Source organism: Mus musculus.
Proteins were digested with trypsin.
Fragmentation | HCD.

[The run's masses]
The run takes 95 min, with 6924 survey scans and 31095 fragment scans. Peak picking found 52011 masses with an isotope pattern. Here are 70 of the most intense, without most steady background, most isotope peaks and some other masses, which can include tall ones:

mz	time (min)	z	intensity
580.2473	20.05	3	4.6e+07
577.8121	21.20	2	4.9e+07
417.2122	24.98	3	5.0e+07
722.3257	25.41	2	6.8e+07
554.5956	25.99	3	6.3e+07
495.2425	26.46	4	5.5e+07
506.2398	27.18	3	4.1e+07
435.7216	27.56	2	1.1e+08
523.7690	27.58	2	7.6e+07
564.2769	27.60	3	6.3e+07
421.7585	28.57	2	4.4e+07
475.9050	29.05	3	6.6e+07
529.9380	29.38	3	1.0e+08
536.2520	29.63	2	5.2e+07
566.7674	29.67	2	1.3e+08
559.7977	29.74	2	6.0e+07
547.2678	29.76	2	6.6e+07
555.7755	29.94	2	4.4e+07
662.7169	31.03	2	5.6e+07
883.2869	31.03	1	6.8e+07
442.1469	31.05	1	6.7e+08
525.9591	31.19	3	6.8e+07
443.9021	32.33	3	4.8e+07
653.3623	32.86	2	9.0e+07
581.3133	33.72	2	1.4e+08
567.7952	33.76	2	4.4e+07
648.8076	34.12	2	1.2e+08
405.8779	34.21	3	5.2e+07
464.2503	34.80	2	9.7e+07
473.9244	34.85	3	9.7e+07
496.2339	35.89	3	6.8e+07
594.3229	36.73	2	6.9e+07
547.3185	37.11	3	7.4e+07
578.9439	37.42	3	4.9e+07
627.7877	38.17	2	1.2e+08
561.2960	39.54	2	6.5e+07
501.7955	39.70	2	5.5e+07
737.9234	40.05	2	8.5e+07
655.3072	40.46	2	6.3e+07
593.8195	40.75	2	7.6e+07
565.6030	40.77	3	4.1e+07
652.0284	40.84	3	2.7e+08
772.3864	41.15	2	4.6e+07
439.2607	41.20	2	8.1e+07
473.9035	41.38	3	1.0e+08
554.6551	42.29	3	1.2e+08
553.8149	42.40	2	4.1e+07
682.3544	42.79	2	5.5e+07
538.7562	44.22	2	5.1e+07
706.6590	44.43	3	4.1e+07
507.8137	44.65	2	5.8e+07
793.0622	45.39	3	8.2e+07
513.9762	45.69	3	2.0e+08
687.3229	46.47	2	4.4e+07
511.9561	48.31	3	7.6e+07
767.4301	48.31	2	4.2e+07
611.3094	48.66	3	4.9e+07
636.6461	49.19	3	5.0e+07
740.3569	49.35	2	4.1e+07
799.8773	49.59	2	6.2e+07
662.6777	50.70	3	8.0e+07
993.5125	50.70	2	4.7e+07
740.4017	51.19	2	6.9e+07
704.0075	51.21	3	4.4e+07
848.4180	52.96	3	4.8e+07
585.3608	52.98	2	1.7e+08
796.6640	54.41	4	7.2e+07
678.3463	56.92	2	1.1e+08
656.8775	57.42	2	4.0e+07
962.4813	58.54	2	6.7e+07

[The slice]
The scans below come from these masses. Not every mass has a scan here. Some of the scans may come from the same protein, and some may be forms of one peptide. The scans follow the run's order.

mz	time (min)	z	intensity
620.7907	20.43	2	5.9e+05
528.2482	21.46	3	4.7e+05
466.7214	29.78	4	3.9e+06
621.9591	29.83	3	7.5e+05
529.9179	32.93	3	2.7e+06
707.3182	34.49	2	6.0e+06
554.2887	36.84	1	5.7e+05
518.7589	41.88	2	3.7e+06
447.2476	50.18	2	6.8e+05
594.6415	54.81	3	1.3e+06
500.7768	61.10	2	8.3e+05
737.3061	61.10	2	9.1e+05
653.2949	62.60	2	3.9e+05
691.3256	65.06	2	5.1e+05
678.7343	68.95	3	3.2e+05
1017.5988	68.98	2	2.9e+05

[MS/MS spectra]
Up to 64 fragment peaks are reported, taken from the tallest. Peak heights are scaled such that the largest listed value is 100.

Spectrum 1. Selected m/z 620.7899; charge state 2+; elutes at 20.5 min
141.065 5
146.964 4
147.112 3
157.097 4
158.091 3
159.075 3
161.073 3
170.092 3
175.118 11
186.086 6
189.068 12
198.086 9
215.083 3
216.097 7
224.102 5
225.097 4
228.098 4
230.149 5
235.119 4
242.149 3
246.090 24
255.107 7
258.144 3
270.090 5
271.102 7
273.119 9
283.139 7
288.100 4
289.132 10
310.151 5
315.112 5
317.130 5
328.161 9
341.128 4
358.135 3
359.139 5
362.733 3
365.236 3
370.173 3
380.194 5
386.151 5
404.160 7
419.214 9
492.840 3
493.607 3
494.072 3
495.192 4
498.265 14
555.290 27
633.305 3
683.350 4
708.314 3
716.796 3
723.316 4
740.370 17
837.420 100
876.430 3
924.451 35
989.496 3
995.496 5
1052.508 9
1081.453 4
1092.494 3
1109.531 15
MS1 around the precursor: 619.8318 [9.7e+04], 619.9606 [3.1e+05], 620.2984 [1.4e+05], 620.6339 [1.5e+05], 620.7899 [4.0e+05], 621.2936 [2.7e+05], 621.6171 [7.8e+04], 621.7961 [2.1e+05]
Peptide: MGGASPGQGPPER
Reliability: 99%
Other contenders: none in contention
Fragment ions: {"175.118": "y1", "498.265": "y4", "555.290": "y5", "683.350": "y6", "740.370": "y7", "837.420": "y8", "419.214": "y8(2+)", "924.451": "y9", "995.496": "y10", "1052.508": "y11", "1109.531": "y12", "189.068": "b2", "246.090": "b3", "317.130": "b4", "404.160": "b5", "158.091": "y1-NH3", "1092.494": "y12-NH3", "386.151": "b5-H2O", "161.073": "a2", "289.132": "a4", "141.065": "internal AS-H2O", "159.075": "internal AS", "186.086": "internal GQ", "198.086": "internal GAS-H2O", "216.097": "internal GAS", "273.119": "internal GGAS", "283.139": "internal PGQ", "370.173": "internal SPGQ", "380.194": "internal QGPP"}

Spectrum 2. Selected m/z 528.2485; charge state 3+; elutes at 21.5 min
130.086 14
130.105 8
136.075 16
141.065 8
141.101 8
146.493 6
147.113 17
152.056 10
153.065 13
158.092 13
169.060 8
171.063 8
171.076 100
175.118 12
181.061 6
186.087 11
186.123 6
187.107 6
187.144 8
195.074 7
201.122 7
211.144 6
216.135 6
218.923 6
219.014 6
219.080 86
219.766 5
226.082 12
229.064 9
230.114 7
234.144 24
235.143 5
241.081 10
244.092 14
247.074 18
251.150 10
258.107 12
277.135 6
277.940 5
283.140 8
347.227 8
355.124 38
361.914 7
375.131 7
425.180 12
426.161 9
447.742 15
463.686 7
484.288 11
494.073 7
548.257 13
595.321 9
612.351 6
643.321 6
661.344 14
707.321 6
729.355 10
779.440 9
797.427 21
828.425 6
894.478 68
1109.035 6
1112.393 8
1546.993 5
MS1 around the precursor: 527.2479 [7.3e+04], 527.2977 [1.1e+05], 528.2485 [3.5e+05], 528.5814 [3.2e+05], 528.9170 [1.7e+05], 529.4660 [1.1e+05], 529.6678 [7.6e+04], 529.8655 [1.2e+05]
Peptide: DMQENAPGQQHLSK
Reliability: 99%
Other contenders: none in contention
Fragment ions: {"147.113": "y1", "234.144": "y2", "347.227": "y3", "484.288": "y4", "612.351": "y5", "797.427": "y7", "894.478": "y8", "447.742": "y8(2+)", "247.074": "b2", "375.131": "b3", "130.086": "y1-NH3", "216.135": "y2-H2O", "595.321": "y5-NH3", "229.064": "b2-H2O", "219.080": "a2", "283.140": "internal NAP", "548.257": "internal PGQQH", "661.344": "internal PGQQHL"}

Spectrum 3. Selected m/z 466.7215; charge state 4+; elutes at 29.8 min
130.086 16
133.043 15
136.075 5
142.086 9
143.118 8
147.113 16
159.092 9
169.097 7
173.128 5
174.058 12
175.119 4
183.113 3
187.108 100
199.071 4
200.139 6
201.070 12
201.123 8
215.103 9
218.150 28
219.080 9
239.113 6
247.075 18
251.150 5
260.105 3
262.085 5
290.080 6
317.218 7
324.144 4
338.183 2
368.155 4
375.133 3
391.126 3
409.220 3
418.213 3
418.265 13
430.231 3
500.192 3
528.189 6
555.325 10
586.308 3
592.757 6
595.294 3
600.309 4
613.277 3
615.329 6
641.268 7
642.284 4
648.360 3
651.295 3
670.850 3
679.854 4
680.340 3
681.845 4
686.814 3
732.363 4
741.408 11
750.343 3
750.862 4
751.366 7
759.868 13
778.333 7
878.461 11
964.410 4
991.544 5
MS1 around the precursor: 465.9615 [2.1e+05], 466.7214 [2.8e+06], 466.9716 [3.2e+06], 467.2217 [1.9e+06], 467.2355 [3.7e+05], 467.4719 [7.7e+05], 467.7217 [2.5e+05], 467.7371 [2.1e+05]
Peptide: MDVC(cam)ETHLHWHTVAK
Reliability: 99%
Other contenders: none in contention
Fragment ions: {"147.113": "y1", "218.150": "y2", "317.218": "y3", "418.265": "y4", "555.325": "y5", "741.408": "y6", "878.461": "y7", "991.544": "y8", "615.329": "y10(2+)", "679.854": "y11(2+)", "759.868": "y12(2+)", "247.075": "b2", "130.086": "y1-NH3", "200.139": "y2-H2O", "201.123": "y2-NH3", "670.850": "y11-H2O(2+)", "750.862": "y12-H2O(2+)", "219.080": "a2", "338.183": "internal HTV", "368.155": "internal ETH", "375.133": "internal DVC(cam)", "391.126": "internal C(cam)ET", "409.220": "internal HTVA", "528.189": "internal C(cam)ETH", "133.043": "Imm-C(cam)", "159.092": "Imm-W", "751.366": "y12-H2O(2+) M+1"}

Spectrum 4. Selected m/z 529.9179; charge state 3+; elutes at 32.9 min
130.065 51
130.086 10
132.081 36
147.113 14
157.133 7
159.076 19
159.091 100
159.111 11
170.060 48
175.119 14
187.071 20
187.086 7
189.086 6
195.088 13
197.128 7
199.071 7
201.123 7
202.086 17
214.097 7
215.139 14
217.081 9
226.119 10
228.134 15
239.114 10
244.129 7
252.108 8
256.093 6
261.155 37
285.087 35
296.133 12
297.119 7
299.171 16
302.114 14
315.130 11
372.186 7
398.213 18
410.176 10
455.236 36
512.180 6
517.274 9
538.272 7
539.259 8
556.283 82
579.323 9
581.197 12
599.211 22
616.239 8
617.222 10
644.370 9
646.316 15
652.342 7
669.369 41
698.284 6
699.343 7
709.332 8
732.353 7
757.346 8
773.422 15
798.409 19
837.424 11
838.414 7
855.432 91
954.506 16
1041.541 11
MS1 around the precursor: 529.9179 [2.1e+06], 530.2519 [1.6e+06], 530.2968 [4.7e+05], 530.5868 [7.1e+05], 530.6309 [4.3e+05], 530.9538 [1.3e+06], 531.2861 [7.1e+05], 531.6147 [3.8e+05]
Peptide: WDTGSSVGEITGHNK
Reliability: 99%
Other contenders: none in contention
Fragment ions: {"147.113": "y1", "261.155": "y2", "398.213": "y3", "455.236": "y4", "556.283": "y5", "669.369": "y6", "798.409": "y7", "855.432": "y8", "954.506": "y9", "302.114": "b2", "130.086": "y1-NH3", "244.129": "y2-NH3", "538.272": "y5-H2O", "539.259": "y5-NH3", "652.342": "y6-NH3", "837.424": "y8-H2O", "616.239": "b6-H2O", "159.076": "internal TG", "187.071": "internal GE", "189.086": "internal DT-CO", "195.088": "internal GH", "197.128": "internal IT-H2O", "199.071": "internal DT-H2O", "215.139": "internal IT", "217.081": "internal DT", "252.108": "internal HN", "296.133": "internal TGH", "410.176": "internal TGHN", "159.091": "Imm-W"}

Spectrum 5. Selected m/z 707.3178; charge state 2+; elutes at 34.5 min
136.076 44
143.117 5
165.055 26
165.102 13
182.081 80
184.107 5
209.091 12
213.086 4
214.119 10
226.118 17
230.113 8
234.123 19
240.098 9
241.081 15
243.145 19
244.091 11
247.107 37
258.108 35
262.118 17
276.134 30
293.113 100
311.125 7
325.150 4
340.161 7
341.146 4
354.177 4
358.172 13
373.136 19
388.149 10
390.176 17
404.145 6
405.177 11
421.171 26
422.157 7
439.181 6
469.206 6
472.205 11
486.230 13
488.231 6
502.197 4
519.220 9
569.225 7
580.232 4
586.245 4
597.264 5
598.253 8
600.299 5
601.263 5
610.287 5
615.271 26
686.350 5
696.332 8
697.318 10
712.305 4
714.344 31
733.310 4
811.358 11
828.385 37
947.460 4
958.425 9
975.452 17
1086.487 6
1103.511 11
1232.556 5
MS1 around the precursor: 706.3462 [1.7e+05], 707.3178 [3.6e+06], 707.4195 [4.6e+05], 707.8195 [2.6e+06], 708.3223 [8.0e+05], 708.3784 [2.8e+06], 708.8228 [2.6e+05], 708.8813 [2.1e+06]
Peptide: NKDQEVNFQEY
Reliability: 99%
Other contenders: none in contention
Fragment ions: {"182.081": "y1", "311.125": "y2", "439.181": "y3", "586.245": "y4", "243.145": "b2", "358.172": "b3", "486.230": "b4", "615.271": "b5", "714.344": "b6", "828.385": "b7", "975.452": "b8", "488.231": "b8(2+)", "1103.511": "b9", "1232.556": "b10", "293.113": "y2-H2O", "421.171": "y3-H2O", "422.157": "y3-NH3", "569.225": "y4-NH3", "226.118": "b2-NH3", "340.161": "b3-H2O", "341.146": "b3-NH3", "469.206": "b4-NH3", "597.264": "b5-H2O", "598.253": "b5-NH3", "696.332": "b6-H2O", "697.318": "b6-NH3", "811.358": "b7-NH3", "958.425": "b8-NH3", "1086.487": "b9-NH3", "686.350": "a6", "947.460": "a8", "214.119": "internal VN", "230.113": "internal QE-CO", "234.123": "internal NF-CO", "240.098": "internal QE-H2O", "244.091": "internal DQ", "258.108": "internal QE", "262.118": "internal NF", "276.134": "internal FQ", "373.136": "internal DQE", "390.176": "internal NFQ", "405.177": "internal FQE", "472.205": "internal DQEV", "519.220": "internal NFQE", "136.076": "Imm-Y"}

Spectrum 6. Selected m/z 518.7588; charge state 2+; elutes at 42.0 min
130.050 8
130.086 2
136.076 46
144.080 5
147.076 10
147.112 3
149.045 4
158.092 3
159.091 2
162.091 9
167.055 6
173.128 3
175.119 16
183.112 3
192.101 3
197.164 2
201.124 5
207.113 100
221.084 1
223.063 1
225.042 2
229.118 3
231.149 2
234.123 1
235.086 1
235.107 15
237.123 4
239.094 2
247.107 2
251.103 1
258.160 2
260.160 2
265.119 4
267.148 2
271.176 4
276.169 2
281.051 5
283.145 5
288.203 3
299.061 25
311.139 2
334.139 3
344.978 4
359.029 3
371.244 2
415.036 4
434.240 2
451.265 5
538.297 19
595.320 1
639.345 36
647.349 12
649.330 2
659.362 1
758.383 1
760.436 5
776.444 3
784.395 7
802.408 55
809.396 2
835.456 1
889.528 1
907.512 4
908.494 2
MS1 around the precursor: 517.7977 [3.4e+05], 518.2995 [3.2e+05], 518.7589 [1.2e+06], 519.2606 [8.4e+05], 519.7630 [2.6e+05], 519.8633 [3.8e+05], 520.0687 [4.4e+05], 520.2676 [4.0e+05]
Peptide: SFYTSYLR
Reliability: 99%
Other contenders: none in contention
Fragment ions: {"175.119": "y1", "288.203": "y2", "451.265": "y3", "538.297": "y4", "639.345": "y5", "802.408": "y6", "235.107": "b2", "158.092": "y1-NH3", "271.176": "y2-NH3", "434.240": "y3-NH3", "784.395": "y6-H2O", "207.113": "a2", "237.123": "internal YT-CO", "247.107": "internal YT-H2O", "251.103": "internal SY", "265.119": "internal YT", "283.145": "internal FY-CO", "311.139": "internal FY", "136.076": "Imm-Y"}

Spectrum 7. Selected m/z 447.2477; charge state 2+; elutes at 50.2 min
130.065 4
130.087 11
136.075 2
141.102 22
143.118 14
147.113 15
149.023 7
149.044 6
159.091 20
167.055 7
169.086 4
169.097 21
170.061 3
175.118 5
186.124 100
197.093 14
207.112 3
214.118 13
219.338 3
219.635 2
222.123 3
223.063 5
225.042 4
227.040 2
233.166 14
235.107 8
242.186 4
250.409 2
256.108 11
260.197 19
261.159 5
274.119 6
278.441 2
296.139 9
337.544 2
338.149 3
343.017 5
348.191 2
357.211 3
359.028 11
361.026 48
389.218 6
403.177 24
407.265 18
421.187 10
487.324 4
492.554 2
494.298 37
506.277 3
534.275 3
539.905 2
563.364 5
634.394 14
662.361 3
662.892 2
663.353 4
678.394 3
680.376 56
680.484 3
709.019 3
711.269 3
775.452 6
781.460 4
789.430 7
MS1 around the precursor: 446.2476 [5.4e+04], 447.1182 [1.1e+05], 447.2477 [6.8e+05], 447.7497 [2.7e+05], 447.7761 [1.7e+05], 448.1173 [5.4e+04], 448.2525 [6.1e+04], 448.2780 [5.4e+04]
Peptide: NVWSFLK
Reliability: 99%
Other contenders: none in contention
Fragment ions: {"147.113": "y1", "260.197": "y2", "407.265": "y3", "494.298": "y4", "680.376": "y5", "214.118": "b2", "130.087": "y1-NH3", "242.186": "y2-H2O", "662.361": "y5-H2O", "663.353": "y5-NH3", "197.093": "b2-NH3", "186.124": "a2", "207.112": "internal SF-CO", "233.166": "internal FL-CO", "235.107": "internal SF", "256.108": "internal WS-H2O", "261.159": "internal FL", "274.119": "internal WS", "348.191": "internal SFL", "403.177": "internal WSF-H2O", "421.187": "internal WSF", "159.091": "Imm-W"}

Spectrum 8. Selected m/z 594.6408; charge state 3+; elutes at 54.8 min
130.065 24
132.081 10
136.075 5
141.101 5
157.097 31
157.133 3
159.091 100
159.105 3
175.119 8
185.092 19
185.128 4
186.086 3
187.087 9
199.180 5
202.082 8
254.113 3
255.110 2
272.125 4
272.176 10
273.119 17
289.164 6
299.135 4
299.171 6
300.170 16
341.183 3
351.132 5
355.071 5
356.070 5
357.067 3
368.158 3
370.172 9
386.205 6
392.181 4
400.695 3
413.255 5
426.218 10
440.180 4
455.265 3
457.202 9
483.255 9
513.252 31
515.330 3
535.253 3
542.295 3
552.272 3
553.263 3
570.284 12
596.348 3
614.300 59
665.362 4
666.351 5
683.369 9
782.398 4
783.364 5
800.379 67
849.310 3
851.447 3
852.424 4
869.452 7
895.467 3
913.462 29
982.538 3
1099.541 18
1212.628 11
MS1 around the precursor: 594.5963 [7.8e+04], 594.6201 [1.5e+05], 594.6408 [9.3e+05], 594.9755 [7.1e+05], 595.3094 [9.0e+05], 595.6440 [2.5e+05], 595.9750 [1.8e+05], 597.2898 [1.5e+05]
Peptide: SPSNAILWLWTSHNR
Reliability: 99%
Other contenders: none in contention
Fragment ions: {"175.119": "y1", "289.164": "y2", "426.218": "y3", "513.252": "y4", "614.300": "y5", "800.379": "y6", "400.695": "y6(2+)", "913.462": "y7", "1099.541": "y8", "1212.628": "y9", "185.092": "b2", "272.125": "b3", "457.202": "b5", "570.284": "b6", "683.369": "b7", "869.452": "b8", "982.538": "b9", "299.135": "y5-NH3(2+)", "783.364": "y6-NH3", "392.181": "y6-NH3(2+)", "895.467": "y7-H2O", "254.113": "b3-H2O", "368.158": "b4-H2O", "440.180": "b5-NH3", "552.272": "b6-H2O", "553.263": "b6-NH3", "665.362": "b7-H2O", "666.351": "b7-NH3", "851.447": "b8-H2O", "852.424": "b8-NH3", "157.097": "a2", "542.295": "a6", "157.133": "internal AI-CO", "185.128": "internal AI", "186.086": "internal NA", "202.082": "internal SN", "255.110": "internal SNA-H2O", "272.176": "internal LW-CO", "273.119": "internal SNA", "299.171": "internal NAI", "300.170": "internal LW", "370.172": "internal PSNA", "386.205": "internal SNAI", "413.255": "internal ILW", "483.255": "internal PSNAI", "159.091": "Imm-W"}

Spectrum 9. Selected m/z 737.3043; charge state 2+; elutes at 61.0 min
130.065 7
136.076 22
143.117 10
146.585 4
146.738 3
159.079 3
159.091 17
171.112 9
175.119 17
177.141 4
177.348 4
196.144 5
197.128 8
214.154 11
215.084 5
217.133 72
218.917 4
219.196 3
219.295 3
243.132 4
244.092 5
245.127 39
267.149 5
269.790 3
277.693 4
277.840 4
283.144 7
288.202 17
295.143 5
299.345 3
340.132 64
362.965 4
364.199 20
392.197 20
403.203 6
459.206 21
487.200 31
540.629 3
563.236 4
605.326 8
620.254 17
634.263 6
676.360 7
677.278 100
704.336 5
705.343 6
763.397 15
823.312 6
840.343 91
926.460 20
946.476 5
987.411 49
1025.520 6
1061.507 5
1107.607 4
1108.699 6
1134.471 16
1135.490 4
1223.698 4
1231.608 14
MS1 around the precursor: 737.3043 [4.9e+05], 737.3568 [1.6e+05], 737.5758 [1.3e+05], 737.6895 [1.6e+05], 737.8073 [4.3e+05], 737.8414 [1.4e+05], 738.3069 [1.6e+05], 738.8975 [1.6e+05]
Peptide: C(pyrocam)VPFFYGGC(cam)GGNR
Reliability: 70%
Other contenders: none in contention
Fragment ions: {"175.119": "y1", "403.203": "y4", "563.236": "y5", "620.254": "y6", "677.278": "y7", "840.343": "y8", "987.411": "y9", "1134.471": "y10", "340.132": "b3", "487.200": "b4", "634.263": "b5", "823.312": "y8-NH3", "215.084": "a2", "459.206": "a4", "197.128": "internal VP", "217.133": "internal PF-CO", "245.127": "internal PF", "267.149": "internal FF-CO", "295.143": "internal FF", "392.197": "internal PFF", "136.076": "Imm-Y"}

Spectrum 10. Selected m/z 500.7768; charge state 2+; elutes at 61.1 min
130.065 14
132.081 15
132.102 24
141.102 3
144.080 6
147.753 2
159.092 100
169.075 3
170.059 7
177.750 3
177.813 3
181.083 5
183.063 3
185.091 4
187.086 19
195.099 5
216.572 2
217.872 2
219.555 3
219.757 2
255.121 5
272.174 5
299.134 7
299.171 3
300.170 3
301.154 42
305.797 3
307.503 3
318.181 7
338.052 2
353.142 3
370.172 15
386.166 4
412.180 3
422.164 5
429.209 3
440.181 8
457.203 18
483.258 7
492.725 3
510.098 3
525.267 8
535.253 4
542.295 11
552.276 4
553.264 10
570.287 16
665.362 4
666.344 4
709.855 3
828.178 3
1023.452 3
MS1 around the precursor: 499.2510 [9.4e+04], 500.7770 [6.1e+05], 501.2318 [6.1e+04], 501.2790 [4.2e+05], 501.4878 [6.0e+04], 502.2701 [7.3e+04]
Relative to scan 8, the neutral mass is about 781.36 Da lighter. Shared peaks include that scan's b2, b5 and b6. Shifted by that mass: scan 8's y7 to 132.102 (y1 here), y8 to 318.181 (y2 here).
Peptide: SPSNAILWL
Reliability: 99%
Other contenders: none in contention
Fragment ions: {"132.102": "y1", "318.181": "y2", "185.091": "b2", "386.166": "b4", "457.203": "b5", "570.287": "b6", "300.170": "y2-H2O", "440.181": "b5-NH3", "552.276": "b6-H2O", "553.264": "b6-NH3", "665.362": "b7-H2O", "666.344": "b7-NH3", "429.209": "a5", "542.295": "a6", "299.134": "internal PSN", "299.171": "internal NAI", "370.172": "internal PSNA", "483.258": "internal PSNAI", "159.092": "Imm-W"}

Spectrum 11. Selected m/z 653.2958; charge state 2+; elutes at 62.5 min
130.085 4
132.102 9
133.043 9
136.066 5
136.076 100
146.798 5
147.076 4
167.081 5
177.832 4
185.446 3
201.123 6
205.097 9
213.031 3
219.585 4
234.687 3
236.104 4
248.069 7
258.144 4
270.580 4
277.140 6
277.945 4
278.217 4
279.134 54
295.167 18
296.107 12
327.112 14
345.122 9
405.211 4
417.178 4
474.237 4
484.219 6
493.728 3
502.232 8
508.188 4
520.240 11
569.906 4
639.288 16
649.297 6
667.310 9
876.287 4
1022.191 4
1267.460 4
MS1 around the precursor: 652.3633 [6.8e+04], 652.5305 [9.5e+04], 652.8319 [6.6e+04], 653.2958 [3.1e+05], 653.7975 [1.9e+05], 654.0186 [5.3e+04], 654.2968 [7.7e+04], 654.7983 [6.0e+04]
Peptide: FGVTDFPSC(cam)YL
Reliability: 99%
Other contenders: none in contention
Fragment ions: {"132.102": "y1", "295.167": "y2", "639.288": "y5", "205.097": "b2", "405.211": "b4", "520.240": "b5", "667.310": "b6", "502.232": "b5-H2O", "649.297": "b6-H2O", "201.123": "internal VT", "248.069": "internal SC(cam)", "258.144": "internal GVT", "327.112": "internal PSC(cam)-H2O", "345.122": "internal PSC(cam)", "508.188": "internal PSC(cam)Y", "133.043": "Imm-C(cam)", "136.076": "Imm-Y"}

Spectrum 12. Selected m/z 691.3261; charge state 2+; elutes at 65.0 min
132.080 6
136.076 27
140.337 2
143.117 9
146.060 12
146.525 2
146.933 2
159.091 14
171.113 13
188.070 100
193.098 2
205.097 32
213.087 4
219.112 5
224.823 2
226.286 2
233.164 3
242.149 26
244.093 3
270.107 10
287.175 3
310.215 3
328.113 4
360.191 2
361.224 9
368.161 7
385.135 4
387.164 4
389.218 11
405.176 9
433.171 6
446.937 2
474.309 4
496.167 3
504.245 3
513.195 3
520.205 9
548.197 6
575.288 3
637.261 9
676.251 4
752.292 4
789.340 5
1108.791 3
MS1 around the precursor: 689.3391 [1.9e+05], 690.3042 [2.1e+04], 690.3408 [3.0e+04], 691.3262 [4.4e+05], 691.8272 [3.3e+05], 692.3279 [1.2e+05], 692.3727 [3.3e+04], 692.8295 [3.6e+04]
Peptide: GLAFIQDPDGYW
Reliability: 99%
Other contenders: none in contention
Fragment ions: {"205.097": "y1", "368.161": "y2", "637.261": "y5", "752.292": "y6", "171.113": "b2", "242.149": "b3", "389.218": "b4", "143.117": "a2", "361.224": "a4", "270.107": "internal PDG", "328.113": "internal DPD", "385.135": "internal DPDG", "433.171": "internal PDGY", "504.245": "internal FIQD", "136.076": "Imm-Y", "159.091": "Imm-W"}

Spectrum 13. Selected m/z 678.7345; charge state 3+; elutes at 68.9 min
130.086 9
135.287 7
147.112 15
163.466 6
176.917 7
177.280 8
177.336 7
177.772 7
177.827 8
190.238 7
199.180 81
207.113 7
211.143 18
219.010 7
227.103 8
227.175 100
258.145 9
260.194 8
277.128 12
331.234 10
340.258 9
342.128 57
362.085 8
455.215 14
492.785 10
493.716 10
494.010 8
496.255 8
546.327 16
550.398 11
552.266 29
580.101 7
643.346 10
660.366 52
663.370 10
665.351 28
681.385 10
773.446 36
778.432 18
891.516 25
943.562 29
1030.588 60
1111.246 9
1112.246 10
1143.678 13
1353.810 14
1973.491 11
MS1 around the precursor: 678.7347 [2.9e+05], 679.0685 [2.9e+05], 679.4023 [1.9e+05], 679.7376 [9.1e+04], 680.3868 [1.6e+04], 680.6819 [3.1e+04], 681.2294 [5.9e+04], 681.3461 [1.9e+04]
Peptide: LLLPEDPLISGLLNSQALK
Reliability: 99%
Other contenders: none in contention
Fragment ions: {"147.112": "y1", "260.194": "y2", "331.234": "y3", "546.327": "y5", "660.366": "y6", "773.446": "y7", "943.562": "y9", "1030.588": "y10", "1143.678": "y11", "1353.810": "y13", "227.175": "b2", "340.258": "b3", "681.385": "b6", "778.432": "b7", "891.516": "b8", "130.086": "y1-NH3", "643.346": "y6-NH3", "663.370": "b6-H2O", "199.180": "a2", "211.143": "internal LP", "227.103": "internal PE", "258.145": "internal ISG", "342.128": "internal PED", "455.215": "internal LPED", "552.266": "internal PEDPL", "665.351": "internal PEDPLI"}

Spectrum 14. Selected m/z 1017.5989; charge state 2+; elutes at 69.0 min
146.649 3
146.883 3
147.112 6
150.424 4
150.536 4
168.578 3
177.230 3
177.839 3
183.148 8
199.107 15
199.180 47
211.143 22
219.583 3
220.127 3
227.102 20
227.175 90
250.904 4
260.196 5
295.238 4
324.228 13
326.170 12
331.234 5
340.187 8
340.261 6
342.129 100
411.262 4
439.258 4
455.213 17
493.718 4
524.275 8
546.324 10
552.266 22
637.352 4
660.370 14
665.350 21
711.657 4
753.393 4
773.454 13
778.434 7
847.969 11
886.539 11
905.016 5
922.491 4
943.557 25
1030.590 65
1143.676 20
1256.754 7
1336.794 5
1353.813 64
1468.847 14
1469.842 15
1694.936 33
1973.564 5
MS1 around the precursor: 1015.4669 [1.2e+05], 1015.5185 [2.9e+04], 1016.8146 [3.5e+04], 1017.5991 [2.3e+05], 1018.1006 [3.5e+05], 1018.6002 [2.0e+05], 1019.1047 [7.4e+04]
The same neutral mass as scan 13, at another charge and at about the same time. The peaks in common include that scan's y3, y5, y6, y7, y9, y10, y11 and y13.
Peptide: LLLPEDPLISGLLNSQALK
Reliability: 99%
Other contenders: none in contention
Fragment ions: {"147.112": "y1", "260.196": "y2", "331.234": "y3", "546.324": "y5", "660.370": "y6", "773.454": "y7", "886.539": "y8", "943.557": "y9", "1030.590": "y10", "1143.676": "y11", "1256.754": "y12", "1353.813": "y13", "1468.847": "y14", "1694.936": "y16", "847.969": "y16(2+)", "227.175": "b2", "340.261": "b3", "778.434": "b7", "1336.794": "y13-NH3", "199.180": "a2", "183.148": "internal LP-CO", "199.107": "internal PE-CO", "211.143": "internal LP", "227.102": "internal PE", "324.228": "internal LLP", "326.170": "internal DPL", "340.187": "internal LPE", "342.129": "internal PED", "411.262": "internal PLIS", "439.258": "internal DPLI", "455.213": "internal LPED", "552.266": "internal PEDPL", "665.350": "internal PEDPLI", "1469.842": "y14 M+1"}

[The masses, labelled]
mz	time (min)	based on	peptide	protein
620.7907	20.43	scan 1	MGGASPGQGPPER	Qsox1
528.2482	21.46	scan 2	DMQENAPGQQHLSK	Qsox1
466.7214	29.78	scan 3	MDVC(cam)ETHLHWHTVAK	App
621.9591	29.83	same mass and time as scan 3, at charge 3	MDVC(cam)ETHLHWHTVAK	App
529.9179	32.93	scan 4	WDTGSSVGEITGHNK	Wdr1
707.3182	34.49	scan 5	NKDQEVNFQEY	S100a6
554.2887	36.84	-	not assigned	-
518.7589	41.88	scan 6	SFYTSYLR	Qsox1
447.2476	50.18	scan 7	NVWSFLK	Sec31a
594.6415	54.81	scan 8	SPSNAILWLWTSHNR	Qsox1
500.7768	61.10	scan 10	SPSNAILWL	Qsox1
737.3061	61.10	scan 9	C(pyrocam)VPFFYGGC(cam)GGNR (uncertain)	App, if the peptide is right
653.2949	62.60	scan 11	FGVTDFPSC(cam)YL	Qsox1
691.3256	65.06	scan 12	GLAFIQDPDGYW	Glo1
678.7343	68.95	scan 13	LLLPEDPLISGLLNSQALK	Fasn
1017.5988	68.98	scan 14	LLLPEDPLISGLLNSQALK	Fasn

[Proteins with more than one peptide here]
- Scans 1, 2, 6, 8, 10 and 11: 6 peptides of Sulfhydryl oxidase 1 (Qsox1, Q8BND5). These scans cover residues 232-242, 260-267, 472-486, 617-629 and 636-649 of its 748 residues.